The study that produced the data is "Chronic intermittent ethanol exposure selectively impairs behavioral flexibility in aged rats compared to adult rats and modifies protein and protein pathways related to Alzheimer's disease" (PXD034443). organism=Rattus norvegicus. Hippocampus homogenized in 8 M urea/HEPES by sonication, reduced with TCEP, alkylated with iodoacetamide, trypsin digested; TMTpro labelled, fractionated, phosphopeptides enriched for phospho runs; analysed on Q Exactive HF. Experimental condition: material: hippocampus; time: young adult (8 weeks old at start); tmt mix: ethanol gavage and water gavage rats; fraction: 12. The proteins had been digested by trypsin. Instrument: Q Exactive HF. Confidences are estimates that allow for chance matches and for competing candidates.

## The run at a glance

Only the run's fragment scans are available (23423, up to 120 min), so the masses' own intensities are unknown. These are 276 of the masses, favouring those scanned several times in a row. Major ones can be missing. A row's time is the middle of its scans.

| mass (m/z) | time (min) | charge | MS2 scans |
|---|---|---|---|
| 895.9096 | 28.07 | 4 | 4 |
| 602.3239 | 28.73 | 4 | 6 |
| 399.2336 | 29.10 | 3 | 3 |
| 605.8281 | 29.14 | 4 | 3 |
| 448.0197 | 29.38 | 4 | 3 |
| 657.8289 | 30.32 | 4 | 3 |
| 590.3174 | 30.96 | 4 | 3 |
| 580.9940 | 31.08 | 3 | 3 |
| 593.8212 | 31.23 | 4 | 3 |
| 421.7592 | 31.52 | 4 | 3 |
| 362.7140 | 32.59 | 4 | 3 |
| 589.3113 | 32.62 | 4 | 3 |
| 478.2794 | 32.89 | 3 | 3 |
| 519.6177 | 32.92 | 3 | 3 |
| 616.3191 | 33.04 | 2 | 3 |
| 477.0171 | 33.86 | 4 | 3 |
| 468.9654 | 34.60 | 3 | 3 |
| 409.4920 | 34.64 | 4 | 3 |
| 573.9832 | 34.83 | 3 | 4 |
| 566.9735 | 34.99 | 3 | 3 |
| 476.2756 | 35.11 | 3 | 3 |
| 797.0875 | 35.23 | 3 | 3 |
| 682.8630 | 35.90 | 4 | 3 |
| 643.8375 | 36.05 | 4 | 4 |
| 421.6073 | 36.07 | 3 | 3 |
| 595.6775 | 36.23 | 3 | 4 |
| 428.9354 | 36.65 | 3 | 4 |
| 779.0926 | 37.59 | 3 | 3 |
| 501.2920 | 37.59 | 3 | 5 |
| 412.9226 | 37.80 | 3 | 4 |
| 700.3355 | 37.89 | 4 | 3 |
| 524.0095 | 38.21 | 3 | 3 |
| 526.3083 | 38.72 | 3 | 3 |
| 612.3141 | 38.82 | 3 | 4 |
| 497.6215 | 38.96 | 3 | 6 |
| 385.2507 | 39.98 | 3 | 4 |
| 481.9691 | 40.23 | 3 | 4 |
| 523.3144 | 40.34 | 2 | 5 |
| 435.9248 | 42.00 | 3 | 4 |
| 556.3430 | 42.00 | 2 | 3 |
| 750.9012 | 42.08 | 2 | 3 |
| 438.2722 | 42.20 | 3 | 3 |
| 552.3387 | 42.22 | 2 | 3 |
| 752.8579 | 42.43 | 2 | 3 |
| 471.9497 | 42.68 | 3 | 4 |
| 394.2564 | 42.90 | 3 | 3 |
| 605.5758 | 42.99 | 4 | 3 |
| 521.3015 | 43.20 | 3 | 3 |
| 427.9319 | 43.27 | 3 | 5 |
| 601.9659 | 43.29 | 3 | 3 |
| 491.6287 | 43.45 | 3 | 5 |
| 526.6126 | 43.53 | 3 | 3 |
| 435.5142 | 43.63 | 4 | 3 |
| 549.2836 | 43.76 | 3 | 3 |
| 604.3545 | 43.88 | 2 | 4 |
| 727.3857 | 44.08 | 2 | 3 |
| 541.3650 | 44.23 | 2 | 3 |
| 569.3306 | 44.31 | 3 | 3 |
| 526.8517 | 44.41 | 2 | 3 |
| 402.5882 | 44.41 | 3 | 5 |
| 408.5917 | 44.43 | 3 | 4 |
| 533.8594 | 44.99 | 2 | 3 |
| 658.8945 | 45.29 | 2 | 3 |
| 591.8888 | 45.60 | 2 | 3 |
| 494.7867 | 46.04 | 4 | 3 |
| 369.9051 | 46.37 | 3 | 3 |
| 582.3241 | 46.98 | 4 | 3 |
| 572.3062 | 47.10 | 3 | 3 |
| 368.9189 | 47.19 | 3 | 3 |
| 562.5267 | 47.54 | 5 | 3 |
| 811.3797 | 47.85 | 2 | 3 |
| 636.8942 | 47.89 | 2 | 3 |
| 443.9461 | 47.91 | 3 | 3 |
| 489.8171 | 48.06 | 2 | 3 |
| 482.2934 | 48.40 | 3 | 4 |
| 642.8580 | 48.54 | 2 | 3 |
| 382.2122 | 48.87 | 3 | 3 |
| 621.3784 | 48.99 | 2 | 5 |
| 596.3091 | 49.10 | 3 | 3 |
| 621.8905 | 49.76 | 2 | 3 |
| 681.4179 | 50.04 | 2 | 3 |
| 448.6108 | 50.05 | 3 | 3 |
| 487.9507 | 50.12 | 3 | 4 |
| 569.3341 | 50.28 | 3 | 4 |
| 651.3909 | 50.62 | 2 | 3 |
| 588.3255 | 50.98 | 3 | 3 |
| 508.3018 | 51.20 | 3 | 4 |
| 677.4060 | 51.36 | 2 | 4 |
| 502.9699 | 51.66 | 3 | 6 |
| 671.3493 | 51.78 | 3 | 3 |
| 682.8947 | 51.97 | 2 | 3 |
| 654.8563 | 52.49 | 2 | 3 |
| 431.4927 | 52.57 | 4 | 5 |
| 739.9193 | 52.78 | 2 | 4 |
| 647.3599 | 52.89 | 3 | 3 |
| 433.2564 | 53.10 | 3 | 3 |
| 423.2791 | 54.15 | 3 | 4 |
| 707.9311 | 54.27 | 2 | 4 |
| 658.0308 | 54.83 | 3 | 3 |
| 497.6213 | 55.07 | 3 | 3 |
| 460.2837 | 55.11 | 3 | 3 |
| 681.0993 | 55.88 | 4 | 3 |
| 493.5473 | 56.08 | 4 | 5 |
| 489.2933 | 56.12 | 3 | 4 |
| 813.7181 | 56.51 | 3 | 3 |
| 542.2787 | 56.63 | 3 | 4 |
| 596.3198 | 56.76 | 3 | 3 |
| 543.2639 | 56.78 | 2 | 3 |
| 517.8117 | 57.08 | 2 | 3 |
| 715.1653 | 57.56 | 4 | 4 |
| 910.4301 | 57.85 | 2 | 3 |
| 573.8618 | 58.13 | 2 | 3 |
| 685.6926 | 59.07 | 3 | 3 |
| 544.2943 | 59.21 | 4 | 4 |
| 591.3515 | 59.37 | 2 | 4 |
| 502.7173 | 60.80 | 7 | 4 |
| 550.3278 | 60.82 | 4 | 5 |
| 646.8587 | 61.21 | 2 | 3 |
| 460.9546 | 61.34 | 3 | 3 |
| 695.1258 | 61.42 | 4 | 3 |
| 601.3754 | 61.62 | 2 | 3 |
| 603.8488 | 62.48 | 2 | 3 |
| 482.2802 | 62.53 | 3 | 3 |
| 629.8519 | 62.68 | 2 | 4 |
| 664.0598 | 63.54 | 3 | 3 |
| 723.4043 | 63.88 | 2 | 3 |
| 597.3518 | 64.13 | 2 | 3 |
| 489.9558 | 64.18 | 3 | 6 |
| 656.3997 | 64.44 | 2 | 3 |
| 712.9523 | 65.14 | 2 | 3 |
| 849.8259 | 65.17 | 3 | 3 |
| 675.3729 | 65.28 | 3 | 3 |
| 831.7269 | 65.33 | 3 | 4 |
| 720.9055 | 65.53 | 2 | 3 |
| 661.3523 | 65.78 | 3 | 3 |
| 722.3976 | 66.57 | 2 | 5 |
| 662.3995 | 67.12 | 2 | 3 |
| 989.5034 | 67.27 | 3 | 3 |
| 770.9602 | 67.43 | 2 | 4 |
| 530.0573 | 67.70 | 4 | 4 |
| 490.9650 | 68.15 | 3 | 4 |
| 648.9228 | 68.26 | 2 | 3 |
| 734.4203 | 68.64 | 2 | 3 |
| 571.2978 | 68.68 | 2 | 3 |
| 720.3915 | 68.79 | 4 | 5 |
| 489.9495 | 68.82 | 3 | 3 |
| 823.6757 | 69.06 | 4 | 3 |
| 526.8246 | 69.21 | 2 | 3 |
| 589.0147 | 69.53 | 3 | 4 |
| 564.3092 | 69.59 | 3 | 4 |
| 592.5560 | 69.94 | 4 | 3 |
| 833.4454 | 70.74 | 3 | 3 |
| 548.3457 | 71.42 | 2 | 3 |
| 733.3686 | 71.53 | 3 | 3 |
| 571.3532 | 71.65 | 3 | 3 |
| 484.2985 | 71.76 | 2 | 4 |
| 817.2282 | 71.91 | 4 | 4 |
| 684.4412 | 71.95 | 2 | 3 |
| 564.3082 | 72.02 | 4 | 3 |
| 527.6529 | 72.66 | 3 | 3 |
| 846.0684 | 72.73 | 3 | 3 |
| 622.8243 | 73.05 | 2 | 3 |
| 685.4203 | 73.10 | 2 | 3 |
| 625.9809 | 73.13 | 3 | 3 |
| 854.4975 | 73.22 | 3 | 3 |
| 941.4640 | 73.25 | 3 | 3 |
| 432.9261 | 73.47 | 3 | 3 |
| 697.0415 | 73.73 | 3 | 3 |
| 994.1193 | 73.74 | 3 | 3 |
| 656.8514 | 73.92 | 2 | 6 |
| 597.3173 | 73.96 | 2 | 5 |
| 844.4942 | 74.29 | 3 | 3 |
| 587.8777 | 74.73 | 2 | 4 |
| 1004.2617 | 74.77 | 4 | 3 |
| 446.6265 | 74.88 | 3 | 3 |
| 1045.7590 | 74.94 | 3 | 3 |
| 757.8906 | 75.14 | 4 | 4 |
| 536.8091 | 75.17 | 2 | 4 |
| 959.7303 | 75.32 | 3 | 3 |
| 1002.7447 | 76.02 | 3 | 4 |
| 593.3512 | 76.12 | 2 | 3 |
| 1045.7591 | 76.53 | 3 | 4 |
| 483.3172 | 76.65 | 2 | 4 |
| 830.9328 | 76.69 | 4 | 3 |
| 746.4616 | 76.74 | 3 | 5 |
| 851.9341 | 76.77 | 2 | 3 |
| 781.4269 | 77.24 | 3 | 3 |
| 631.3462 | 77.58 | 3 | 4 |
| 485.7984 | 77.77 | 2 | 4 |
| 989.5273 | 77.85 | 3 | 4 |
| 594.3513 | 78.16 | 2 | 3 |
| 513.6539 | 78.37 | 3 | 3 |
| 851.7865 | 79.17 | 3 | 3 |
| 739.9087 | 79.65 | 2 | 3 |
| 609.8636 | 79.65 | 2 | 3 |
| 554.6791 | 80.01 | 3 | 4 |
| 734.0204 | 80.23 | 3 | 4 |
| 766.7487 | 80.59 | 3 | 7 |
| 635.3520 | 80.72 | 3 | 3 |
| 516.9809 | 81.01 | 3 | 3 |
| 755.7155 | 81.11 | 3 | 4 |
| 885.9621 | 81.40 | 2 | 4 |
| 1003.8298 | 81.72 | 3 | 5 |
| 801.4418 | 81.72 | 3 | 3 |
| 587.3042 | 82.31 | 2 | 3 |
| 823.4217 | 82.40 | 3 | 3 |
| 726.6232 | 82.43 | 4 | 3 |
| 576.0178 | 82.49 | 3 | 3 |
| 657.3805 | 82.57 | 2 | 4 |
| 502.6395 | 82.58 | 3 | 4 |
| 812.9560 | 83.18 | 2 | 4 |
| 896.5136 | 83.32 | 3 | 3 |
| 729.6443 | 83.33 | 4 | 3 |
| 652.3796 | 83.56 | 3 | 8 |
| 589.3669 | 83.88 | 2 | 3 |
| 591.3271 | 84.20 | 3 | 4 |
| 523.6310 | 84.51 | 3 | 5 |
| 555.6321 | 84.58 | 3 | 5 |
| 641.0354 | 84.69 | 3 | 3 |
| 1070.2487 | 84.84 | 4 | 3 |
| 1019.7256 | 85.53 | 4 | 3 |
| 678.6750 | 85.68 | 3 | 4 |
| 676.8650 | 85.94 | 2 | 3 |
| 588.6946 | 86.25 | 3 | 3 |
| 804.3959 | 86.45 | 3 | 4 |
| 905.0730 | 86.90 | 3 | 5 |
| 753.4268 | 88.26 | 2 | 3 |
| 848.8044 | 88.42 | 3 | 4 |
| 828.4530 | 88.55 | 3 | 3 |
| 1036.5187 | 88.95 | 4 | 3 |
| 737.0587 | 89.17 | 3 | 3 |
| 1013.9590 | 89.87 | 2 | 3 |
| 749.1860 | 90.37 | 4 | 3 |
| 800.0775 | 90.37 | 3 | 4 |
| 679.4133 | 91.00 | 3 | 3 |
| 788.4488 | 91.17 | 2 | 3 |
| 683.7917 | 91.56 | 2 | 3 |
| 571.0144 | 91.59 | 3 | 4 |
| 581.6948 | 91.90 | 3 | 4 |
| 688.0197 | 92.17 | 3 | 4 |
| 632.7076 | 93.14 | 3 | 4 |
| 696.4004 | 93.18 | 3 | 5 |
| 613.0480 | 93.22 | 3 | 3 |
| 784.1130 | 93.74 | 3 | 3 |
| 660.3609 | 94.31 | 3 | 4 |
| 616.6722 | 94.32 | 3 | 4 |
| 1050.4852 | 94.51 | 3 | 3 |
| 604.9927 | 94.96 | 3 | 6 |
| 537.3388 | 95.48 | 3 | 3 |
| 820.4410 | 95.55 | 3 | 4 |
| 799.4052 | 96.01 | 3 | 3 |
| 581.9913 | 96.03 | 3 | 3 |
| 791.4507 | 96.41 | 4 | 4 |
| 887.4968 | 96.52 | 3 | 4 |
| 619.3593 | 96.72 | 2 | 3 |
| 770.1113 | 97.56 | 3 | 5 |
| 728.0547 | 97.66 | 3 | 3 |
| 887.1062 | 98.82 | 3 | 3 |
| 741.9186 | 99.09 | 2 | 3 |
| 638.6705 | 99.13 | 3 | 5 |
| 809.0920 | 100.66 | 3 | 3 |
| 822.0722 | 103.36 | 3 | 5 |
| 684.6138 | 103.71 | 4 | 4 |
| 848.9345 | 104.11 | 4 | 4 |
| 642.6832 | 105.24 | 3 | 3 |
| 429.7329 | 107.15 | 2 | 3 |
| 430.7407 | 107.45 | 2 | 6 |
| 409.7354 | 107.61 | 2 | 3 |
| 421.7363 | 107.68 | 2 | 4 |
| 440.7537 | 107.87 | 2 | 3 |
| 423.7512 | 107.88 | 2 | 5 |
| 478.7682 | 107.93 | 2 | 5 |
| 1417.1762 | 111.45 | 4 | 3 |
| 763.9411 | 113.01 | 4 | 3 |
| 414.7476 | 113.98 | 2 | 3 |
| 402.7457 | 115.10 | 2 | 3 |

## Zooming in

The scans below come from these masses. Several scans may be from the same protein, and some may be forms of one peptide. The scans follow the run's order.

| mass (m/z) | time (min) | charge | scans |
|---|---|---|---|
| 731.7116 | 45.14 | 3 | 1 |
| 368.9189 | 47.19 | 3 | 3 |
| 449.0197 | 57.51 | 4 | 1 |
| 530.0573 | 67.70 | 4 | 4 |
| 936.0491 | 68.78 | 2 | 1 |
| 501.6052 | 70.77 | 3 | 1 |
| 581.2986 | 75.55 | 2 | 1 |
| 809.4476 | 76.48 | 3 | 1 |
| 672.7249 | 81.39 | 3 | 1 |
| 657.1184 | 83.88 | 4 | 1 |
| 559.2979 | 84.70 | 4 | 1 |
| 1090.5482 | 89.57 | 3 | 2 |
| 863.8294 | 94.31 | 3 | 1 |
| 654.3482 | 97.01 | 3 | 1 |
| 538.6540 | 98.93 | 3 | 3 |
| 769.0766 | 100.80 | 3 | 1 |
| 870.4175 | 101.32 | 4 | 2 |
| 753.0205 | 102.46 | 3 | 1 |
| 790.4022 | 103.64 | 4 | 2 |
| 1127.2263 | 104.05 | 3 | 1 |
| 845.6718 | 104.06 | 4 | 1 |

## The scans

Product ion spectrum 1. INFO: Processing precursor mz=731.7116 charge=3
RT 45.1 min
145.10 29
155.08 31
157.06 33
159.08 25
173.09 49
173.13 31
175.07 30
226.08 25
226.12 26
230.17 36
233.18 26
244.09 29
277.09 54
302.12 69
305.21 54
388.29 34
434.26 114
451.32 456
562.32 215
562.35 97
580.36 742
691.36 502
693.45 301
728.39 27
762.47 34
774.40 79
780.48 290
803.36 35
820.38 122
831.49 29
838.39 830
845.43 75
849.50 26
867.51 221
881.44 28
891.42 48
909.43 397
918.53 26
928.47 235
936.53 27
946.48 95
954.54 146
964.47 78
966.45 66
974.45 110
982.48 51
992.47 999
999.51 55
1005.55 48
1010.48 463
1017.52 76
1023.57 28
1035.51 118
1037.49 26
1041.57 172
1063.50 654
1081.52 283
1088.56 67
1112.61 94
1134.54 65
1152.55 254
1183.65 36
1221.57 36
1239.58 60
Explained peaks: 451.32 = y1, 580.36 = y2, 693.45 = y3, 780.48 = y4, 867.51 = y5, 954.54 = y6, 1041.57 = y7, 1112.61 = y8, 1183.65 = y9, 434.26 = b1, 562.32 = b2, 691.36 = b3, 838.39 = b4, 909.43 = b5, 1010.48 = b6, 1081.52 = b7, 1152.55 = b8, 1239.58 = b9, 562.35 = y2-H2O, 762.47 = y4-H2O, 849.50 = y5-H2O, 936.53 = y6-H2O, 1023.57 = y7-H2O, 774.40 = b4-CH4SO, 820.38 = b4-H2O, 845.43 = b5-CH4SO, 891.42 = b5-H2O, 946.48 = b6-CH4SO, 992.47 = b6-H2O, 1017.52 = b7-CH4SO, 1063.50 = b7-H2O, 1088.56 = b8-CH4SO, 1134.54 = b8-H2O, 1221.57 = b9-H2O, 881.44 = a5, 982.48 = a6, 145.10 = int AT-CO, 155.08 = int AT-H2O, 157.06 = int SS-H2O, 159.08 = int AS, 173.09 = int AT, 175.07 = int SS, 277.09 = int EM(ox), 305.21 = tag ion
Plausible peptides:
1. (tmtpro)-EQEM(ox)ATAASSSSLEK(tmtpro), 99%
Source protein: Actin, cytoplasmic 1 (Actb, P60711) (or a close relative)

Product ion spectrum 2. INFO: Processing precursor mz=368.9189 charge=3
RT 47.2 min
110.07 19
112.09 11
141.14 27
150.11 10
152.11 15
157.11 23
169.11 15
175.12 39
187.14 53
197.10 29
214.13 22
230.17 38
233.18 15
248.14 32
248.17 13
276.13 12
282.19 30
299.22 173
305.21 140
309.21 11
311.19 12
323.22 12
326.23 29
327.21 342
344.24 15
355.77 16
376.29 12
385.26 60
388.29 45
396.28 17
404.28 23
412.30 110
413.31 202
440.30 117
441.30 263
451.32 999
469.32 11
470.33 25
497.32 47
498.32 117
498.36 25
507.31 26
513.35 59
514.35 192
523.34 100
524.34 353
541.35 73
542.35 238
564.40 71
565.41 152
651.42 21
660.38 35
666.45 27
Explained peaks: 451.32 = y1, 564.40 = y2, 214.13 = b2, 327.21 = b3, 440.30 = b4, 541.35 = b5, 197.10 = b2-NH3, 309.21 = b3-H2O, 523.34 = b5-H2O, 299.22 = a3, 412.30 = a4, 513.35 = a5, 112.09 = immonium R-NH3, 305.21 = tag ion
Plausible peptides:
1. RGILTLK(tmtpro), 98%
Source protein: Actin, cytoplasmic 1 (Actb, P60711) (or a close relative)

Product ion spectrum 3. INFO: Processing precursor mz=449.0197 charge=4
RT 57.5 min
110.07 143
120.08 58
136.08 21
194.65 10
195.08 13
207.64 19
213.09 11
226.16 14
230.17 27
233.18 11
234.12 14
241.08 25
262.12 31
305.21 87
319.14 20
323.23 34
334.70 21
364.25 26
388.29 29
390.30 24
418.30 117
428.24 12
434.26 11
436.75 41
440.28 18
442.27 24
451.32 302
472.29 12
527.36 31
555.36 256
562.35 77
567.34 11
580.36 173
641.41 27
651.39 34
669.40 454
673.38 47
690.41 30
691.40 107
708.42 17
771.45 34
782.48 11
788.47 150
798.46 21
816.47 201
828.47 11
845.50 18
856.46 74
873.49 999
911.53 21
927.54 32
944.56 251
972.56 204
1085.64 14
Explained peaks: 451.32 = y1, 226.16 = y1^2, 580.36 = y2, 708.42 = y3, 418.30 = b1, 555.36 = b2, 669.40 = b3, 816.47 = b4, 873.49 = b5, 972.56 = b6, 1085.64 = b7, 562.35 = y2-H2O, 690.41 = y3-H2O, 691.40 = y3-NH3, 651.39 = b3-H2O, 798.46 = b4-H2O, 856.46 = b5-NH3, 428.24 = b5-H2O^2, 390.30 = a1, 527.36 = a2, 641.41 = a3, 788.47 = a4, 845.50 = a5, 944.56 = a6, 234.12 = int NF-CO, 262.12 = int NF, 319.14 = int NFG, 110.07 = immonium H, 120.08 = immonium F, 305.21 = tag ion
Plausible peptides:
1. (tmtpro)-IHNFGVIQEK(tmtpro), 99%
Source protein: Very long-chain specific acyl-CoA dehydrogenase, mitochondrial (Acadvl, P45953)

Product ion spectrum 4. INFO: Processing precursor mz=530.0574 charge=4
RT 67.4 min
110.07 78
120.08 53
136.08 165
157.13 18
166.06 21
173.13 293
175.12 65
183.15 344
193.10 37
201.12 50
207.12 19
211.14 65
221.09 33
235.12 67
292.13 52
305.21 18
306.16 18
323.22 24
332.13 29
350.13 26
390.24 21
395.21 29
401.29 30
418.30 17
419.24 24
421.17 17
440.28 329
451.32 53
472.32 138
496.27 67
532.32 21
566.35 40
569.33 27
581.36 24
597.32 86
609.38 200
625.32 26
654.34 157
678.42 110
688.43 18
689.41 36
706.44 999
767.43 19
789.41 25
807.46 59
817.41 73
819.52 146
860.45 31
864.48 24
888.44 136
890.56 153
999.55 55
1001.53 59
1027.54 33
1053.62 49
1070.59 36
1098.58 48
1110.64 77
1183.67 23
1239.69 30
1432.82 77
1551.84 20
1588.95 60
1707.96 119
Explained peaks: 175.12 = y1, 401.29 = y3, 472.32 = y4, 609.38 = y5, 706.44 = y6, 819.52 = y7, 890.56 = y8, 1053.62 = y9, 1110.64 = y10, 1239.69 = y11, 689.41 = y6-NH3, 183.15 = int PI-CO, 193.10 = int GY-CO, 207.12 = int PH-CO, 211.14 = int PI, 221.09 = int GY, 235.12 = int PH, 292.13 = int GYA, 306.16 = int PHA, 332.13 = int YEG-H2O, 350.13 = int YEG, 419.24 = int ALPH, 421.17 = int EGYA, 532.32 = int PHAIL, 110.07 = immonium H, 136.08 = immonium Y, 305.21 = tag ion
Plausible peptides:
1. (tmtpro)-TVPIYEGYALPHAILR, 99%
Source protein: Actin, cytoplasmic 1 (Actb, P60711) (or a close relative)

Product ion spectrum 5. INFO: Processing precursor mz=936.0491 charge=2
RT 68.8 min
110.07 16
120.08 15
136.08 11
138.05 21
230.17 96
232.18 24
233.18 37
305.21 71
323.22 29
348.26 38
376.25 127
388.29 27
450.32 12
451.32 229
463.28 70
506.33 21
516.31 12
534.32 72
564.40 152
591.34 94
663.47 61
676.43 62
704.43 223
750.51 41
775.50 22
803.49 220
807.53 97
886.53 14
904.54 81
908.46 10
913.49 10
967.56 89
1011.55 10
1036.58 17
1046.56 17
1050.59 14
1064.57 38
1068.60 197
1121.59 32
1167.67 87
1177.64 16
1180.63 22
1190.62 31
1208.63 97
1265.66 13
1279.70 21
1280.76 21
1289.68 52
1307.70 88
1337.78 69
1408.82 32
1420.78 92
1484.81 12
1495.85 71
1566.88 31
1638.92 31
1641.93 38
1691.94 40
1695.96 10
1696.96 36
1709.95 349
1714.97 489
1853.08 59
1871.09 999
Explained peaks: 451.32 = y1, 564.40 = y2, 663.47 = y3, 750.51 = y4, 807.53 = y5, 967.56 = y6, 1068.60 = y7, 1167.67 = y8, 1280.76 = y9, 1337.78 = y10, 1408.82 = y11, 1495.85 = y12, 376.25 = b1, 463.28 = b2, 534.32 = b3, 591.34 = b4, 704.43 = b5, 803.49 = b6, 904.54 = b7, 1064.57 = b8, 1121.59 = b9, 1208.63 = b10, 1307.70 = b11, 1420.78 = b12, 1050.59 = y7-H2O, 516.31 = b3-H2O, 886.53 = b7-H2O, 1046.56 = b8-H2O, 1190.62 = b10-H2O, 1289.68 = b11-H2O, 348.26 = a1, 506.33 = a3, 676.43 = a5, 775.50 = a6, 1036.58 = a8, 1180.63 = a10, 1279.70 = a11, 1871.09 = prec, 305.21 = tag ion
Plausible peptides:
1. (tmtpro)-ASAGLVTC(cam)GSVLK(tmtpro), 99%
Source protein: Stromal cell-derived factor 2-like 1 (Sdf2l1, D4A9Y0)

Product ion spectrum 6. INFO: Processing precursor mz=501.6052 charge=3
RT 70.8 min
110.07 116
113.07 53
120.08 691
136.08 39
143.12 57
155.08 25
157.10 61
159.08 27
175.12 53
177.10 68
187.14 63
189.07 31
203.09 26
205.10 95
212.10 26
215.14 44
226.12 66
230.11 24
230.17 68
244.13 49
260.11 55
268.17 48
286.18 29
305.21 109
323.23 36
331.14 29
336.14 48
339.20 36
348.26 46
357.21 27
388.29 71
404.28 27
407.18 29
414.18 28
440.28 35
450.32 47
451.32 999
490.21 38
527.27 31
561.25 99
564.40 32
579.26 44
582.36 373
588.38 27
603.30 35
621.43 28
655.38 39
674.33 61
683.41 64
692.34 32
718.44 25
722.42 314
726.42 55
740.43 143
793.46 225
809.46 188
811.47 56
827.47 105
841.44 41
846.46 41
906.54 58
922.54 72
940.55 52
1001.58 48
Explained peaks: 451.32 = y1, 582.36 = y2, 683.41 = y3, 740.43 = y4, 811.47 = y5, 205.10 = b2, 336.14 = b3, 407.18 = b4, 579.26 = b6, 692.34 = b7, 722.42 = y4-H2O, 793.46 = y5-H2O, 906.54 = y6-H2O, 561.25 = b6-H2O, 674.33 = b7-H2O, 177.10 = a2, 159.08 = int GT, 187.14 = int TL-CO, 189.07 = int GM, 203.09 = int MA, 212.10 = int AGT-H2O, 215.14 = int TL, 226.12 = int AAT-H2O, 230.11 = int AGT, 244.13 = int AAT, 260.11 = int GMA, 268.17 = int ATL-H2O, 286.18 = int ATL, 331.14 = int GMAA, 357.21 = int AATL, 120.08 = immonium F, 305.21 = tag ion
Plausible peptides:
1. FGMAATLAGTMK(tmtpro), 99%
Source protein: Very long-chain specific acyl-CoA dehydrogenase, mitochondrial (Acadvl, P45953)

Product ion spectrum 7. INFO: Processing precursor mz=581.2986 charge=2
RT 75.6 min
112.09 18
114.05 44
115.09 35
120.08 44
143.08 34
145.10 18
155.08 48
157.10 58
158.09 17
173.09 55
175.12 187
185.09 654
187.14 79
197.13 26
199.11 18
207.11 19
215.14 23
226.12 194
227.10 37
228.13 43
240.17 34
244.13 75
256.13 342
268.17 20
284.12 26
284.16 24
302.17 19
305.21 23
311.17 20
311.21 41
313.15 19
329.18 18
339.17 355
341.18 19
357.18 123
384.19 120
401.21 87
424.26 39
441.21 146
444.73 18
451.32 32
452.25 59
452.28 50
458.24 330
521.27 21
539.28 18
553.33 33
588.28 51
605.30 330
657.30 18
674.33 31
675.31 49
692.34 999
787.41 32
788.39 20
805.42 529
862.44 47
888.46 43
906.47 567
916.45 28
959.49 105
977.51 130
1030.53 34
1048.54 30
Explained peaks: 175.12 = y1, 401.21 = y3, 458.24 = y4, 605.30 = y5, 692.34 = y6, 805.42 = y7, 906.47 = y8, 977.51 = y9, 1048.54 = y10, 114.05 = b1, 185.09 = b2, 256.13 = b3, 357.18 = b4, 158.09 = y1-NH3, 384.19 = y3-NH3, 441.21 = y4-NH3, 588.28 = y5-NH3, 674.33 = y6-H2O, 675.31 = y6-NH3, 787.41 = y7-H2O, 788.39 = y7-NH3, 888.46 = y8-H2O, 444.73 = y8-H2O^2, 959.49 = y9-H2O, 1030.53 = y10-H2O, 339.17 = b4-H2O, 452.25 = b5-H2O, 539.28 = b6-H2O, 157.10 = a2, 228.13 = a3, 329.18 = a4, 115.09 = int AA-CO, 143.08 = int AA, 145.10 = int AT-CO, 155.08 = int GP, 173.09 = int AT, 187.14 = int TL-CO, 197.13 = int TL-H2O, 199.11 = int PE-CO, 215.14 = int TL, 226.12 = int AAT-H2O, 227.10 = int PE, 244.13 = int AAT, 284.12 = int GPE, 284.16 = int TLS-H2O, 302.17 = int TLS, 112.09 = immonium R-NH3, 120.08 = immonium F
Plausible peptides:
1. (ac)-AAATLSFGPER, 99%
Source protein: Nischarin (Nisch, Q4G017)

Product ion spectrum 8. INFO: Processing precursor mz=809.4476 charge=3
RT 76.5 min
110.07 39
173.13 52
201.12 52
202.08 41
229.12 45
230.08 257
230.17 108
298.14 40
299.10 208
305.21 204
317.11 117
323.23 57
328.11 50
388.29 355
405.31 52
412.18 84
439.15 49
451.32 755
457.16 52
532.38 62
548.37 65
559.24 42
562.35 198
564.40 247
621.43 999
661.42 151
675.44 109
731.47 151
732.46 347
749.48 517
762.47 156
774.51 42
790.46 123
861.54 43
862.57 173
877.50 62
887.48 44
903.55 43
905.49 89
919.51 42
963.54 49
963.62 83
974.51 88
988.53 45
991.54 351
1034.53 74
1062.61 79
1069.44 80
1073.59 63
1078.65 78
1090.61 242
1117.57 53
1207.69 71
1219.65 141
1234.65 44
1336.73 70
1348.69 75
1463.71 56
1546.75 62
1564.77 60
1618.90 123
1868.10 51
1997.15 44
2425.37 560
Explained peaks: 451.32 = y1, 564.40 = y2, 621.43 = y3, 749.48 = y4, 862.57 = y5, 963.62 = y6, 1078.65 = y7, 1207.69 = y8, 1336.73 = y9, 1868.10 = y11, 1997.15 = y12, 230.08 = b2, 317.11 = b3, 559.24 = b5, 991.54 = b6, 1090.61 = b7, 1219.65 = b8, 1348.69 = b9, 1463.71 = b10, 1564.77 = b11, 731.47 = y4-H2O, 732.46 = y4-NH3, 299.10 = b3-H2O, 412.18 = b4-H2O, 974.51 = b6-NH3, 1073.59 = b7-NH3, 1546.75 = b11-H2O, 202.08 = a2, 963.54 = a6, 1062.61 = a7, 173.13 = int SL-CO, 201.12 = int SL, 229.12 = int VE, 532.38 = int K(tmtpro)V, 562.35 = int EK(tmtpro), 661.42 = int EK(tmtpro)V, 675.44 = int LEK(tmtpro), 762.47 = int SLEK(tmtpro), 774.51 = int LEK(tmtpro)V, 790.46 = int EK(tmtpro)VE, 305.21 = tag ion
Plausible peptides:
1. NDSLEK(tmtpro)VEEDTLQGLK(tmtpro), 99%
Source protein: Very long-chain specific acyl-CoA dehydrogenase, mitochondrial (Acadvl, P45953)

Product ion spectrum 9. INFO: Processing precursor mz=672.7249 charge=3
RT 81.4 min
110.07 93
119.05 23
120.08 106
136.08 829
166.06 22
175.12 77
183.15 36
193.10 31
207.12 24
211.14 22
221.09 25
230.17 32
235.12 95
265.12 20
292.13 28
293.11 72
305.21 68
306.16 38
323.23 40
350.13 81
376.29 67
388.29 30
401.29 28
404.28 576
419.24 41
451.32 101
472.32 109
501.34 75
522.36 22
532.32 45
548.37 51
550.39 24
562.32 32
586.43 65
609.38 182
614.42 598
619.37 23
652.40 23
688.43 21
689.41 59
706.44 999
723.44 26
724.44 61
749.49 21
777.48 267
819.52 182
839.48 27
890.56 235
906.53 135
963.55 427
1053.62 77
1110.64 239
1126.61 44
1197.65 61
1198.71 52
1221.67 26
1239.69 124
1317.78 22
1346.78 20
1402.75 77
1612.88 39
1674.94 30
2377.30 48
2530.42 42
Relative to scan 4, this peptide measures about 101.05 Da lighter. The peaks in common include that scan's y4, y5, y6, y7, y8, y9, y10 and y11.
Explained peaks: 175.12 = y1, 401.29 = y3, 472.32 = y4, 609.38 = y5, 706.44 = y6, 819.52 = y7, 890.56 = y8, 1053.62 = y9, 1110.64 = y10, 1239.69 = y11, 1402.75 = y12, 1612.88 = y14, 404.28 = b1, 501.34 = b2, 614.42 = b3, 777.48 = b4, 906.53 = b5, 963.55 = b6, 1126.61 = b7, 1197.65 = b8, 689.41 = y6-NH3, 1221.67 = y11-H2O, 376.29 = a1, 586.43 = a3, 749.49 = a4, 183.15 = int PI-CO, 193.10 = int GY-CO, 207.12 = int PH-CO, 211.14 = int PI, 221.09 = int GY, 235.12 = int PH, 265.12 = int YE-CO, 292.13 = int GYA, 293.11 = int YE, 306.16 = int PHA, 350.13 = int YEG, 419.24 = int ALPH, 532.32 = int PHAIL, 110.07 = immonium H, 136.08 = immonium Y, 305.21 = tag ion
Plausible peptides:
1. (tmtpro)-VPIYEGYALPHAILR, 99%
Source protein: Actin, cytoplasmic 1 (Actb, P60711) (or a close relative)

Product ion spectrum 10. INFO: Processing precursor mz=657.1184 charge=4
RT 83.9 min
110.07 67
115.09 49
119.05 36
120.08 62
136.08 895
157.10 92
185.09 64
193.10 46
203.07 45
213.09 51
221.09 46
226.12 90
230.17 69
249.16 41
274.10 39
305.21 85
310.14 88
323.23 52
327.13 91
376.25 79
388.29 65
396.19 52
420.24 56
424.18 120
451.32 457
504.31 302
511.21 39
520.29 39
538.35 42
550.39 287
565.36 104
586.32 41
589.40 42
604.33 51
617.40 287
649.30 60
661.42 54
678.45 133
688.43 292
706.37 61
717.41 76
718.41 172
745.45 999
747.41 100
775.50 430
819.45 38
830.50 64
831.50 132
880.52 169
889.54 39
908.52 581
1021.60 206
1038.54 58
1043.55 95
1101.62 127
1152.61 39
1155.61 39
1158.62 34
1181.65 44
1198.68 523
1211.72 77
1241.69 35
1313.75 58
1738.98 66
Explained peaks: 451.32 = y1, 550.39 = y2, 678.45 = y3, 775.50 = y4, 889.54 = y5, 1101.62 = y7, 1198.68 = y8, 376.25 = b1, 504.31 = b2, 617.40 = b3, 688.43 = b4, 745.45 = b5, 908.52 = b6, 1021.60 = b7, 1241.69 = b9, 661.42 = y3-NH3, 1181.65 = y8-NH3, 589.40 = a3, 880.52 = a6, 157.10 = int GV, 185.09 = int SP, 193.10 = int GY-CO, 213.09 = int PD, 221.09 = int GY, 226.12 = int PQ, 310.14 = int PPD, 327.13 = int PDN, 424.18 = int PPDN, 649.30 = int PPDNPQ, 136.08 = immonium Y, 305.21 = tag ion
Plausible peptides:
1. (tmtpro)-AQIAGYLYGVSPPDNPQVK(tmtpro), 99%
Source protein: Pre-mRNA-processing-splicing factor 8 (Prpf8, G3V6H2)

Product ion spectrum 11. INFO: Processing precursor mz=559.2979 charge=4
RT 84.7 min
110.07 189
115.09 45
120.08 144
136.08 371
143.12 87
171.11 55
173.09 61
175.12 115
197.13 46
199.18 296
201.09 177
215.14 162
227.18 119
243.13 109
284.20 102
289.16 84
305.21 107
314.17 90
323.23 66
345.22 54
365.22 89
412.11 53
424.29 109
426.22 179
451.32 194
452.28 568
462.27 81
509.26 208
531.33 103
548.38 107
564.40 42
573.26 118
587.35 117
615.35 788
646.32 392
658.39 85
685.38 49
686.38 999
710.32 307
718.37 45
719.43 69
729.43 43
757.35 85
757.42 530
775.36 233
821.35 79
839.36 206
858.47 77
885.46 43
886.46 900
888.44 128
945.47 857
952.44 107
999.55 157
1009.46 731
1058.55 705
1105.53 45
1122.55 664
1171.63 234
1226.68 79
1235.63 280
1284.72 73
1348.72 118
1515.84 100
Explained peaks: 175.12 = y1, 289.16 = y2, 426.22 = y3, 573.26 = y4, 710.32 = y5, 839.36 = y6, 952.44 = y7, 1009.46 = y8, 1122.55 = y9, 1235.63 = y10, 1348.72 = y11, 452.28 = b1, 615.35 = b2, 686.38 = b3, 757.42 = b4, 886.46 = b5, 999.55 = b6, 509.26 = y4-CH4SO, 646.32 = y5-CH4SO, 775.36 = y6-CH4SO, 821.35 = y6-H2O, 888.44 = y7-CH4SO, 945.47 = y8-CH4SO, 1058.55 = y9-CH4SO, 1105.53 = y9-NH3, 1171.63 = y10-CH4SO, 1284.72 = y11-CH4SO, 424.29 = a1, 587.35 = a2, 658.39 = a3, 729.43 = a4, 858.47 = a5, 143.12 = int LG-CO, 171.11 = int LG, 173.09 = int AE-CO, 199.18 = int II-CO, 201.09 = int AE, 215.14 = int EI-CO, 227.18 = int II, 243.13 = int EI, 284.20 = int ILG, 314.17 = int AEI, 110.07 = immonium H, 120.08 = immonium F, 136.08 = immonium Y, 305.21 = tag ion
Plausible peptides:
1. (tmtpro)-FYAAEIILGLEHM(ox)HNR, 99%
Source protein: Beta-adrenergic receptor kinase 1 (Grk2, P26817)

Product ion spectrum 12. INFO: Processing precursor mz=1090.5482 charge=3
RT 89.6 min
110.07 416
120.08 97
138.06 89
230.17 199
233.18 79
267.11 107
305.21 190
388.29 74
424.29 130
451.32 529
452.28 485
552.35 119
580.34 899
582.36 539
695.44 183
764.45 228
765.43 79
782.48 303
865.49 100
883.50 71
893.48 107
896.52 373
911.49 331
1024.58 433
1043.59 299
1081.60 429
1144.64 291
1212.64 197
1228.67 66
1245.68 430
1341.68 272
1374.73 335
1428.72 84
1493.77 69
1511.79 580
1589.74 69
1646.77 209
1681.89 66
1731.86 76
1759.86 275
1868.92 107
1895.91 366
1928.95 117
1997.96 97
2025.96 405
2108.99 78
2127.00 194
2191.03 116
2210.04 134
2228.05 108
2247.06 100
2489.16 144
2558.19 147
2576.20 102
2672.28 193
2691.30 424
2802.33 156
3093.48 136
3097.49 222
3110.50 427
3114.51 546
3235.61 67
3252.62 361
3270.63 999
Explained peaks: 451.32 = y1, 582.36 = y2, 695.44 = y3, 782.48 = y4, 896.52 = y5, 1043.59 = y6, 1144.64 = y7, 1245.68 = y8, 1374.73 = y9, 1511.79 = y10, 1681.89 = y12, 1928.95 = y14, 452.28 = b1, 580.34 = b2, 911.49 = b5, 1024.58 = b6, 1081.60 = b7, 1212.64 = b8, 1341.68 = b9, 1428.72 = b10, 1895.91 = b14, 1493.77 = y10-H2O, 2228.05 = y17-H2O, 2576.20 = y20-NH3, 2672.28 = y21-H2O, 893.48 = b5-H2O, 2108.99 = b16-NH3, 424.29 = a1, 552.35 = a2, 883.50 = a5, 267.11 = int HE, 110.07 = immonium H, 120.08 = immonium F, 305.21 = tag ion
Plausible peptides:
1. (tmtpro)-FQPSFLGMESC(cam)GIHETTFNSIMK(tmtpro), 99%
Source protein: Actin, cytoplasmic 1 (Actb, P60711) (or a close relative)

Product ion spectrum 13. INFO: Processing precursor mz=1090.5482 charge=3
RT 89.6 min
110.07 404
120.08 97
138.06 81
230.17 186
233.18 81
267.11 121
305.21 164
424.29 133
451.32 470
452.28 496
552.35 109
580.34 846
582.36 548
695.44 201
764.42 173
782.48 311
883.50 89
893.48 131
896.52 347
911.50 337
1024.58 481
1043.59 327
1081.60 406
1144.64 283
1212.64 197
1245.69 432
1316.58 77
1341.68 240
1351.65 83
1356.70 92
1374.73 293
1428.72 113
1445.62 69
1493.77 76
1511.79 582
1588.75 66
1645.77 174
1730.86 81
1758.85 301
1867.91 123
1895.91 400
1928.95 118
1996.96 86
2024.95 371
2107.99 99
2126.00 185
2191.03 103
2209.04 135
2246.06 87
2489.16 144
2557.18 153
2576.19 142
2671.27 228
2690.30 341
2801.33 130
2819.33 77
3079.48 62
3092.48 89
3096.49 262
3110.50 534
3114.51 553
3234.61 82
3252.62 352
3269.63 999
Same precursor as scan 12 and at about the same time. Recurring here: scan 12's y4, y5, y6, y7, y8, y9, y10 and y14.
Explained peaks: 451.32 = y1, 582.36 = y2, 695.44 = y3, 782.48 = y4, 896.52 = y5, 1043.59 = y6, 1144.64 = y7, 1245.69 = y8, 1374.73 = y9, 1511.79 = y10, 1928.95 = y14, 2246.06 = y17, 2690.30 = y21, 452.28 = b1, 580.34 = b2, 764.42 = b4, 911.50 = b5, 1024.58 = b6, 1081.60 = b7, 1212.64 = b8, 1341.68 = b9, 1428.72 = b10, 1588.75 = b11, 1645.77 = b12, 1758.85 = b13, 1895.91 = b14, 2024.95 = b15, 2126.00 = b16, 2819.33 = b22, 1356.70 = y9-H2O, 1493.77 = y10-H2O, 893.48 = b5-H2O, 2107.99 = b16-H2O, 2209.04 = b17-H2O, 2557.18 = b20-H2O, 2671.27 = b21-NH3, 2801.33 = b22-H2O, 424.29 = a1, 552.35 = a2, 883.50 = a5, 1730.86 = a13, 1867.91 = a14, 1996.96 = a15, 3269.63 = prec, 267.11 = int HE, 110.07 = immonium H, 120.08 = immonium F, 305.21 = tag ion
Plausible peptides:
1. (tmtpro)-FQPSFLGMESC(cam)GIHETTFNSIMK(tmtpro), 99%
Source protein: Actin, cytoplasmic 1 (Actb, P60711) (or a close relative)

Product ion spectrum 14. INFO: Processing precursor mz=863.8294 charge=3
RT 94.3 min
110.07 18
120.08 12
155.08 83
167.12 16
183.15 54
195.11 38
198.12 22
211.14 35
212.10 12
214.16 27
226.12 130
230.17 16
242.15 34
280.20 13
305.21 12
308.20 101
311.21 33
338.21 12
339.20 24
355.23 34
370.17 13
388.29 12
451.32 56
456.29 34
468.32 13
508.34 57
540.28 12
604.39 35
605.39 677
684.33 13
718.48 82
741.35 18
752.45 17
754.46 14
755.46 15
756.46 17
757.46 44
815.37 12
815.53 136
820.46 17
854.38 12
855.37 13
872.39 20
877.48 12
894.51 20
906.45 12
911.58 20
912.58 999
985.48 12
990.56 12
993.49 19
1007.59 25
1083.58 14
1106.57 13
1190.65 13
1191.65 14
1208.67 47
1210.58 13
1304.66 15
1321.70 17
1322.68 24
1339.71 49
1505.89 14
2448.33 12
Explained peaks: 451.32 = y1, 508.34 = y2, 605.39 = y3, 718.48 = y4, 815.53 = y5, 912.58 = y6, 242.15 = b2, 355.23 = b3, 468.32 = b4, 894.51 = b9, 1007.59 = b10, 1208.67 = b13, 1339.71 = b14, 338.21 = b3-NH3, 820.46 = b8-NH3, 877.48 = b9-NH3, 990.56 = b10-NH3, 1190.65 = b13-H2O, 1191.65 = b13-NH3, 1321.70 = b14-H2O, 1322.68 = b14-NH3, 214.16 = a2, 155.08 = int GP, 167.12 = int PP-CO, 183.15 = int LP-CO, 195.11 = int PP, 211.14 = int LP, 212.10 = int PN, 226.12 = int PGA, 308.20 = int LPP, 339.20 = int PGAL, 370.17 = int GPNT, 305.21 = tag ion
Plausible peptides:
1. QILLGPNTGLSGGMPGALPPLPGK(tmtpro), 99%
Source protein: Mitochondrial import receptor subunit TOM22 homolog (Tomm22, Q75Q41)

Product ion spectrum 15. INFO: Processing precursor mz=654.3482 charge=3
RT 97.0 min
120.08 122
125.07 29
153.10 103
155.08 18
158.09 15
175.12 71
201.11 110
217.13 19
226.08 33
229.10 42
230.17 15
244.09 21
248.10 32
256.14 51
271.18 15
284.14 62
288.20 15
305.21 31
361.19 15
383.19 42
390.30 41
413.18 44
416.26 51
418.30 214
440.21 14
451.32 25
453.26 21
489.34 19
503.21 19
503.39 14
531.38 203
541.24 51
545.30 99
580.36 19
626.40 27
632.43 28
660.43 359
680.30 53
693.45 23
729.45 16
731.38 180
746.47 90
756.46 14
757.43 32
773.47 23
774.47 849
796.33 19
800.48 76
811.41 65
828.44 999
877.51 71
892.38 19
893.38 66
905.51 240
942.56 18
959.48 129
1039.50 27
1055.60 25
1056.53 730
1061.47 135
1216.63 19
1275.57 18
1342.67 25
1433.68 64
Explained peaks: 175.12 = y1, 288.20 = y2, 416.26 = y3, 545.30 = y4, 731.38 = y5, 828.44 = y6, 959.48 = y7, 1056.53 = y8, 418.30 = b1, 531.38 = b2, 660.43 = b3, 774.47 = b4, 905.51 = b5, 158.09 = y1-NH3, 271.18 = y2-NH3, 811.41 = y6-NH3, 1039.50 = y8-NH3, 756.46 = b4-H2O, 757.43 = b4-NH3, 390.30 = a1, 503.39 = a2, 632.43 = a3, 746.47 = a4, 877.51 = a5, 201.11 = int MP-CO, 226.08 = int EN-H2O, 229.10 = int MP, 244.09 = int EN, 256.14 = int PW-CO, 284.14 = int PW, 413.18 = int PWE, 541.24 = int PWEQ, 305.21 = tag ion
Plausible peptides:
1. (tmtpro)-LLENMPMPWEQIR, 99%
Source protein: Pre-mRNA-processing-splicing factor 8 (Prpf8, G3V6H2)

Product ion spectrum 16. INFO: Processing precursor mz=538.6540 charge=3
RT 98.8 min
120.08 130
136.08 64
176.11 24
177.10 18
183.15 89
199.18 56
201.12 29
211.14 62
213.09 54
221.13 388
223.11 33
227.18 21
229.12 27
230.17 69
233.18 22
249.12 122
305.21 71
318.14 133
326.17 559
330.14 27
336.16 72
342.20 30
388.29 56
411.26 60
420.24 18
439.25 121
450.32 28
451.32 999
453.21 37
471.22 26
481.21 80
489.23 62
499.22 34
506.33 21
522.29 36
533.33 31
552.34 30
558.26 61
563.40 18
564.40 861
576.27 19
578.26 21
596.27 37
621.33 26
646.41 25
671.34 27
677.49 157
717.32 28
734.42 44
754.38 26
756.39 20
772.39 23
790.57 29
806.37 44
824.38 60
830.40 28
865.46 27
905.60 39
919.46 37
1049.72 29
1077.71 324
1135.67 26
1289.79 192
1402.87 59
Explained peaks: 451.32 = y1, 564.40 = y2, 677.49 = y3, 790.57 = y4, 905.60 = y5, 249.12 = b2, 336.16 = b3, 499.22 = b4, 596.27 = b5, 824.38 = b7, 318.14 = b3-H2O, 481.21 = b4-H2O, 578.26 = b5-H2O, 806.37 = b7-H2O, 919.46 = b8-H2O, 221.13 = a2, 471.22 = a4, 183.15 = int PL-CO, 199.18 = int LL-CO, 201.12 = int LD-CO, 211.14 = int PL, 227.18 = int LL, 229.12 = int LD, 326.17 = int PLD, 439.25 = int PLDL, 489.23 = int YPLD, 552.34 = int PLDLL, 120.08 = immonium F, 136.08 = immonium Y, 305.21 = tag ion
Plausible peptides:
1. TFSYPLDLLLK(tmtpro), 99%
Source protein: Trafficking protein particle complex subunit 4 (Trappc4, Q69BT7)

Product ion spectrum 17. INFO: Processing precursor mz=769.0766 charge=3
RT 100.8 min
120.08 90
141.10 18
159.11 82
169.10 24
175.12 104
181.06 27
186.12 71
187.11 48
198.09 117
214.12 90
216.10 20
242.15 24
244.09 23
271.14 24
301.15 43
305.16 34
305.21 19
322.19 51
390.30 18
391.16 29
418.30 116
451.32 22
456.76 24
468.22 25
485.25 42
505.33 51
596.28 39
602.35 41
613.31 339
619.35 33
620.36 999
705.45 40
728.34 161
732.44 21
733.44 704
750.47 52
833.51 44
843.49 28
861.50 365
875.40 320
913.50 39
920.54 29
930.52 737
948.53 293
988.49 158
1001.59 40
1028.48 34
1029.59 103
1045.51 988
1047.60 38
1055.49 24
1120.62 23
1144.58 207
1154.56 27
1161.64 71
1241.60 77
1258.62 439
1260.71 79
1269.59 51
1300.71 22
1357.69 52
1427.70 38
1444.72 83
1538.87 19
Explained peaks: 175.12 = y1, 322.19 = y2, 485.25 = y3, 613.31 = y4, 728.34 = y5, 875.40 = y6, 988.49 = y7, 1045.51 = y8, 1144.58 = y9, 1258.62 = y10, 1357.69 = y11, 1444.72 = y12, 418.30 = b1, 505.33 = b2, 620.36 = b3, 733.44 = b4, 861.50 = b5, 948.53 = b6, 1047.60 = b7, 1161.64 = b8, 1260.71 = b9, 305.16 = y2-NH3, 468.22 = y3-NH3, 596.28 = y4-NH3, 1028.48 = y8-NH3, 1241.60 = y10-NH3, 1427.70 = y12-NH3, 602.35 = b3-H2O, 843.49 = b5-H2O, 930.52 = b6-H2O, 1029.59 = b7-H2O, 1300.71 = b10-NH3, 390.30 = a1, 705.45 = a4, 833.51 = a5, 920.54 = a6, 159.11 = int SV-CO, 169.10 = int SV-H2O, 186.12 = int VN-CO, 187.11 = int SV, 198.09 = int QS-H2O, 214.12 = int VN, 216.10 = int QS, 242.15 = int LQ, 244.09 = int DQ, 271.14 = int NVG, 301.15 = int SVN, 391.16 = int FDQ, 120.08 = immonium F, 305.21 = tag ion
Plausible peptides:
1. (tmtpro)-LSDLQSVNVGLFDQYFR, 99%
Source protein: Nischarin (Nisch, Q4G017)

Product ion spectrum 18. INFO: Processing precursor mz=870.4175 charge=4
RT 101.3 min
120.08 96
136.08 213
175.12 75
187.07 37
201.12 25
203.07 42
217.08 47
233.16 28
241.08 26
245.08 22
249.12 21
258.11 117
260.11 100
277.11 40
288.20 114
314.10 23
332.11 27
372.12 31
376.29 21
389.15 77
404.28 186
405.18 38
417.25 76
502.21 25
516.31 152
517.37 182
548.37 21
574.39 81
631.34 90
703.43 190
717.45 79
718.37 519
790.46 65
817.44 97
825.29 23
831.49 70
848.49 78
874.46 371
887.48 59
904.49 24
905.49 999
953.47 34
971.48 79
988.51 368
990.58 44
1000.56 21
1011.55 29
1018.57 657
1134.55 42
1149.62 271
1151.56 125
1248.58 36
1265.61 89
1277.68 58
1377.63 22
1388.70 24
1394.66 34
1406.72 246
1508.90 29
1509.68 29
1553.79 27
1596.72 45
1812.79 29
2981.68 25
Explained peaks: 175.12 = y1, 288.20 = y2, 417.25 = y3, 516.31 = y4, 631.34 = y5, 718.37 = y6, 817.44 = y7, 874.46 = y8, 988.51 = y9, 1151.56 = y10, 1265.61 = y11, 1394.66 = y12, 1509.68 = y13, 1596.72 = y14, 1812.79 = y16, 404.28 = b1, 517.37 = b2, 574.39 = b3, 703.43 = b4, 790.46 = b5, 905.49 = b6, 1018.57 = b7, 1149.62 = b8, 1277.68 = b9, 1406.72 = b10, 1553.79 = b11, 971.48 = y9-NH3, 1134.55 = y10-NH3, 1248.58 = y11-NH3, 1377.63 = y12-NH3, 887.48 = b6-H2O, 1000.56 = b7-H2O, 1388.70 = b10-H2O, 376.29 = a1, 990.58 = a7, 187.07 = int GE, 201.12 = int LS, 203.07 = int SD, 217.08 = int ES, 245.08 = int DE, 258.11 = int QE, 260.11 = int MQ, 314.10 = int ESD-H2O, 332.11 = int ESD, 389.15 = int MQE, 405.18 = int QEF, 120.08 = immonium F, 136.08 = immonium Y
Plausible peptides:
1. (tmtpro)-VIGESDIMQEFLSESDENYNGVSDVELR, 99%
Source protein: Sorting nexin-27 (Snx27, Q8K4V4)

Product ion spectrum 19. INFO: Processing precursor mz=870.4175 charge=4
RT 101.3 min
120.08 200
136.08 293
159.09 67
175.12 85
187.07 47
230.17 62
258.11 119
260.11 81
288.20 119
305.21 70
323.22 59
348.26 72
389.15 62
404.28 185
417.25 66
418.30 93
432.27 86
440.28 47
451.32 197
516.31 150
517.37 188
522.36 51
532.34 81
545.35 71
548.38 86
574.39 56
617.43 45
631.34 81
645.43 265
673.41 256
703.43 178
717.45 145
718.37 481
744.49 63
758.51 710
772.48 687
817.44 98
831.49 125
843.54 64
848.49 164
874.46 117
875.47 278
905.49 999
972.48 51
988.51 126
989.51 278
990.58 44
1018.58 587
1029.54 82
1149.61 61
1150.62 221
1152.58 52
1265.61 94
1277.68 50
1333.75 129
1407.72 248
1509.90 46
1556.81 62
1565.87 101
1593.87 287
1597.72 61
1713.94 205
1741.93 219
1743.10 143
Same precursor as scan 18 and at about the same time. The peaks in common include that scan's y3, y4, y5, y6, y7, y8, y9 and y11.
Explained peaks: 175.12 = y1, 288.20 = y2, 417.25 = y3, 516.31 = y4, 631.34 = y5, 718.37 = y6, 817.44 = y7, 874.46 = y8, 988.51 = y9, 1265.61 = y11, 404.28 = b1, 517.37 = b2, 574.39 = b3, 703.43 = b4, 905.49 = b6, 1018.58 = b7, 1149.61 = b8, 1277.68 = b9, 990.58 = a7, 389.15 = int MQE, 120.08 = immonium F, 136.08 = immonium Y, 305.21 = tag ion
Plausible peptides:
1. (tmtpro)-VIGESDIMQEFLSESDENYNGVSDVELR, 99%
Source protein: Sorting nexin-27 (Snx27, Q8K4V4)

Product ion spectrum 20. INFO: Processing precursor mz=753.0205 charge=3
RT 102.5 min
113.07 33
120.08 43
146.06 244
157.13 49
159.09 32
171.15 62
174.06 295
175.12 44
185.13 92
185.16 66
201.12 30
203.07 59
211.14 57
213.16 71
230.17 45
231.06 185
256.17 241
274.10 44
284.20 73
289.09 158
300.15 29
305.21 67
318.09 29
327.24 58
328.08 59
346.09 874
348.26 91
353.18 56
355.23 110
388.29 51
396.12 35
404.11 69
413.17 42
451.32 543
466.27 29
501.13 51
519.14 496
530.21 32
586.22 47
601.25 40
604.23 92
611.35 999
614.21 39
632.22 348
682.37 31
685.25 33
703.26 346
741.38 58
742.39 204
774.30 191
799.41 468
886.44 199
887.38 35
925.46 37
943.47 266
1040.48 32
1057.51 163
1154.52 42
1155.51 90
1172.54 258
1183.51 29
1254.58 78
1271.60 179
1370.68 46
Explained peaks: 451.32 = y1, 611.35 = y2, 742.39 = y3, 799.41 = y4, 886.44 = y5, 943.47 = y6, 1057.51 = y7, 1172.54 = y8, 1271.60 = y9, 1370.68 = y10, 174.06 = b1, 289.09 = b2, 404.11 = b3, 519.14 = b4, 632.22 = b5, 703.26 = b6, 774.30 = b7, 887.38 = b8, 925.46 = y6-H2O, 1040.48 = y7-NH3, 1154.52 = y8-H2O, 1155.51 = y8-NH3, 1254.58 = y9-NH3, 501.13 = b4-H2O, 614.21 = b5-H2O, 685.25 = b6-H2O, 146.06 = a1, 604.23 = a5, 157.13 = int IA-CO, 185.13 = int IA, 185.16 = int LV-CO, 203.07 = int DD-CO, 213.16 = int LV, 231.06 = int DD, 256.17 = int IAA, 284.20 = int ALV, 300.15 = int DIA, 346.09 = int DDD, 355.23 = int AALV, 305.21 = tag ion
Plausible peptides:
1. (ac)-MDDDIAALVVDNGSGMC(cam)K(tmtpro), 99%
Source protein: Actin, cytoplasmic 1 (Actb, P60711)

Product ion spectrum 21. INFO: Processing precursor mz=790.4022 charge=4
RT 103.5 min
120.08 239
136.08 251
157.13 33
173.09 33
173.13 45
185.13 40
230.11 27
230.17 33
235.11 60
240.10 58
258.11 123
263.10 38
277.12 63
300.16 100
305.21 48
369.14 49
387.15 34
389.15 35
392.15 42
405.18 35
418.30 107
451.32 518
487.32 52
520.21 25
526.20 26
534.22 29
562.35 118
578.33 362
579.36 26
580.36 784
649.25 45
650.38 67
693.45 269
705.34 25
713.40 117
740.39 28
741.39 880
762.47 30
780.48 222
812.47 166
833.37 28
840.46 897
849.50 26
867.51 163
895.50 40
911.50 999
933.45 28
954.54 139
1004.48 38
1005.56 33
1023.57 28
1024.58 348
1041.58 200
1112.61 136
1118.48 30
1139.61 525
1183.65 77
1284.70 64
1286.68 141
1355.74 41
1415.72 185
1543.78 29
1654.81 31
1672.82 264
Against scan 1, the neutral mass is about 965.47 Da heavier. Shared peaks include that scan's y2, y3, y4, y5, y6, y7, y8 and y9.
Explained peaks: 451.32 = y1, 580.36 = y2, 693.45 = y3, 780.48 = y4, 867.51 = y5, 954.54 = y6, 1041.58 = y7, 1112.61 = y8, 1183.65 = y9, 1284.70 = y10, 1355.74 = y11, 418.30 = b1, 578.33 = b2, 741.39 = b3, 840.46 = b4, 911.50 = b5, 1024.58 = b6, 1139.61 = b7, 1286.68 = b8, 1415.72 = b9, 1543.78 = b10, 1672.82 = b11, 562.35 = y2-H2O, 762.47 = y4-H2O, 849.50 = y5-H2O, 1023.57 = y7-H2O, 1654.81 = b11-H2O, 713.40 = a3, 812.47 = a4, 157.13 = int AL-CO, 173.09 = int AT, 185.13 = int AL, 230.11 = int AAS, 235.11 = int DF-CO, 240.10 = int EQ-H2O, 258.11 = int EQ, 263.10 = int DF, 277.12 = int FE, 300.16 = int ALD, 369.14 = int EQE-H2O, 387.15 = int EQE, 389.15 = int QEM, 392.15 = int DFE, 405.18 = int FEQ, 520.21 = int DFEQ, 534.22 = int FEQE, 120.08 = immonium F, 136.08 = immonium Y, 305.21 = tag ion
Plausible peptides:
1. (tmtpro)-LC(cam)YVALDFEQEMATAASSSSLEK(tmtpro), 99%
Source protein: Actin, cytoplasmic 1 (Actb, P60711) (or a close relative)

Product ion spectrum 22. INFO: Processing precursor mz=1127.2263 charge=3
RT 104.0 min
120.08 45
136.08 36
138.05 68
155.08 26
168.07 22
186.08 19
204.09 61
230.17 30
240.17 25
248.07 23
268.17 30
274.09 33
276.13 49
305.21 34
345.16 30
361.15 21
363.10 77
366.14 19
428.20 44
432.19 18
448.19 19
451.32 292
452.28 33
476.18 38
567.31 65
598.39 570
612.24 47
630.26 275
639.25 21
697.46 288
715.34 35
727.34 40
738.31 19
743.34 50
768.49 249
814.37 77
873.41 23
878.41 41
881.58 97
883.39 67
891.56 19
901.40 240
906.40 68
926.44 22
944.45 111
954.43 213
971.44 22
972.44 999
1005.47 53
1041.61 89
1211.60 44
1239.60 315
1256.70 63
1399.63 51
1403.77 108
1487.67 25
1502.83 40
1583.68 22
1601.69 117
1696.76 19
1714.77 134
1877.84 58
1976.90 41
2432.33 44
Explained peaks: 451.32 = y1, 598.39 = y2, 697.46 = y3, 768.49 = y4, 881.58 = y5, 1041.61 = y6, 1256.70 = y8, 1403.77 = y9, 1502.83 = y10, 452.28 = b1, 567.31 = b2, 727.34 = b3, 814.37 = b4, 901.40 = b5, 972.44 = b6, 1239.60 = b9, 1399.63 = b10, 1601.69 = b12, 1714.77 = b13, 1877.84 = b14, 1976.90 = b15, 883.39 = b5-H2O, 954.43 = b6-H2O, 1583.68 = b12-H2O, 1696.76 = b13-H2O, 873.41 = a5, 944.45 = a6, 1211.60 = a9, 155.08 = int PG, 248.07 = int C(cam)S, 268.17 = int PGI, 276.13 = int FQ, 345.16 = int C(cam)LA, 361.15 = int IC(cam)S, 363.10 = int DC(cam)S, 428.20 = int PGIC(cam), 432.19 = int SC(cam)LA, 476.18 = int IC(cam)SD, 630.26 = int PGIC(cam)SD, 120.08 = immonium F, 136.08 = immonium Y, 305.21 = tag ion
Plausible peptides:
1. (tmtpro)-FDC(cam)SSAPGIC(cam)SDLYVFQSC(cam)LAVFK(tmtpro), 99%
Source protein: DnaJ homolog subfamily C member 10 (Dnajc10, Q498R3)

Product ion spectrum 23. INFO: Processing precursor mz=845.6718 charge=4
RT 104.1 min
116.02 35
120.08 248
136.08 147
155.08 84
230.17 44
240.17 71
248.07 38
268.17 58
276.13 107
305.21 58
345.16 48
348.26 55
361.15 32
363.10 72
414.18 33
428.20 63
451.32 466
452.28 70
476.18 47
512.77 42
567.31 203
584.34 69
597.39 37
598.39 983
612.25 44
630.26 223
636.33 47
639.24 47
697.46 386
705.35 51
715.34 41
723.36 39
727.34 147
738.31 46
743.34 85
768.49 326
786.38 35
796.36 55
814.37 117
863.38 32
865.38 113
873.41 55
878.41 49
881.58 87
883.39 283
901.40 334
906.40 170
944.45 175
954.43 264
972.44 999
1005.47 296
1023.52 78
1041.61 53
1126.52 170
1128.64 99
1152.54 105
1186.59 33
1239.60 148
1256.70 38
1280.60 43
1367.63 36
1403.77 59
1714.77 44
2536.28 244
Same neutral mass as scan 22, in a different charge state and at about the same time. Recurring here: scan 22's y1, y2, y3, y4, y5, y6, y8 and y9.
Explained peaks: 451.32 = y1, 598.39 = y2, 697.46 = y3, 768.49 = y4, 881.58 = y5, 1041.61 = y6, 1128.64 = y7, 1256.70 = y8, 1403.77 = y9, 452.28 = b1, 567.31 = b2, 727.34 = b3, 814.37 = b4, 901.40 = b5, 972.44 = b6, 1126.52 = b8, 1239.60 = b9, 1714.77 = b13, 796.36 = b4-H2O, 883.39 = b5-H2O, 954.43 = b6-H2O, 786.38 = a4, 873.41 = a5, 944.45 = a6, 155.08 = int PG, 248.07 = int C(cam)S, 268.17 = int PGI, 276.13 = int FQ, 345.16 = int C(cam)LA, 361.15 = int IC(cam)S, 363.10 = int DC(cam)S, 428.20 = int PGIC(cam), 476.18 = int IC(cam)SD, 630.26 = int PGIC(cam)SD, 120.08 = immonium F, 136.08 = immonium Y, 305.21 = tag ion
Plausible peptides:
1. (tmtpro)-FDC(cam)SSAPGIC(cam)SDLYVFQSC(cam)LAVFK(tmtpro), 99%
Source protein: DnaJ homolog subfamily C member 10 (Dnajc10, Q498R3)

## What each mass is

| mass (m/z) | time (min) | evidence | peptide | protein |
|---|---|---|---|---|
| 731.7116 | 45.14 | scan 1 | (tmtpro)-EQEM(ox)ATAASSSSLEK(tmtpro) | Actb (or a close relative) |
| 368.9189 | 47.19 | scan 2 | RGILTLK(tmtpro) | Actb (or a close relative) |
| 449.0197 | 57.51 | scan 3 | (tmtpro)-IHNFGVIQEK(tmtpro) | Acadvl |
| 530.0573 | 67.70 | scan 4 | (tmtpro)-TVPIYEGYALPHAILR | Actb (or a close relative) |
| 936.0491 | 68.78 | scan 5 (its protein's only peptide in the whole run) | (tmtpro)-ASAGLVTC(cam)GSVLK(tmtpro) | Sdf2l1 (rests on one peptide) |
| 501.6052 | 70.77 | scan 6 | FGMAATLAGTMK(tmtpro) | Acadvl |
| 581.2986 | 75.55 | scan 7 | (ac)-AAATLSFGPER | Nisch |
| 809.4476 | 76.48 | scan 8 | NDSLEK(tmtpro)VEEDTLQGLK(tmtpro) | Acadvl |
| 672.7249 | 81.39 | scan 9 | (tmtpro)-VPIYEGYALPHAILR | Actb (or a close relative) |
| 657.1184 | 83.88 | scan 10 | (tmtpro)-AQIAGYLYGVSPPDNPQVK(tmtpro) | Prpf8 |
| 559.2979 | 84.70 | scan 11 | (tmtpro)-FYAAEIILGLEHM(ox)HNR | Grk2 |
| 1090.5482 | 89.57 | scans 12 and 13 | (tmtpro)-FQPSFLGMESC(cam)GIHETTFNSIMK(tmtpro) | Actb (or a close relative) |
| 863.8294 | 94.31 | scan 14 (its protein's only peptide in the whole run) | QILLGPNTGLSGGMPGALPPLPGK(tmtpro) | Tomm22 (rests on one peptide) |
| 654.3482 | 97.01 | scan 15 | (tmtpro)-LLENMPMPWEQIR | Prpf8 |
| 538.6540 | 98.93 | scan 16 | TFSYPLDLLLK(tmtpro) | Trappc4 |
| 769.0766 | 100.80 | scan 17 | (tmtpro)-LSDLQSVNVGLFDQYFR | Nisch |
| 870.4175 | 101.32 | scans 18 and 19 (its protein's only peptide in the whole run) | (tmtpro)-VIGESDIMQEFLSESDENYNGVSDVELR | Snx27 (rests on one peptide) |
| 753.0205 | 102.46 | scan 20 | (ac)-MDDDIAALVVDNGSGMC(cam)K(tmtpro) | Actb |
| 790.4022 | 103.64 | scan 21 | (tmtpro)-LC(cam)YVALDFEQEMATAASSSSLEK(tmtpro) | Actb (or a close relative) |
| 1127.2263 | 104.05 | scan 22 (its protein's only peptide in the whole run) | (tmtpro)-FDC(cam)SSAPGIC(cam)SDLYVFQSC(cam)LAVFK(tmtpro) | Dnajc10 (rests on one peptide) |
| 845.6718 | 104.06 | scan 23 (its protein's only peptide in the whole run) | (tmtpro)-FDC(cam)SSAPGIC(cam)SDLYVFQSC(cam)LAVFK(tmtpro) | Dnajc10 (rests on one peptide) |

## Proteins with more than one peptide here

- Scans 1, 2, 4, 9, 12, 13, 20 and 21: 7 peptides of Actin, cytoplasmic 1 (Actb, P60711). These scans cover residues 1-18, 62-68, 162-177, 216-238 and 262-284 of its 375 residues. 6 of the peptides could also come from a close relative.
- Scans 3, 6 and 8: 3 peptides of Very long-chain specific acyl-CoA dehydrogenase, mitochondrial (Acadvl, P45953). These scans cover residues 122-137, 342-353 and 373-382 of its 655 residues.
- Scans 7 and 17: 2 peptides of Nischarin (Nisch, Q4G017). These scans cover residues 2-12 and 1227-1243 of its 1502 residues.
- Scans 10 and 15: 2 peptides of Pre-mRNA-processing-splicing factor 8 (Prpf8, G3V6H2). These scans cover residues 102-114 and 2122-2140 of its 2335 residues.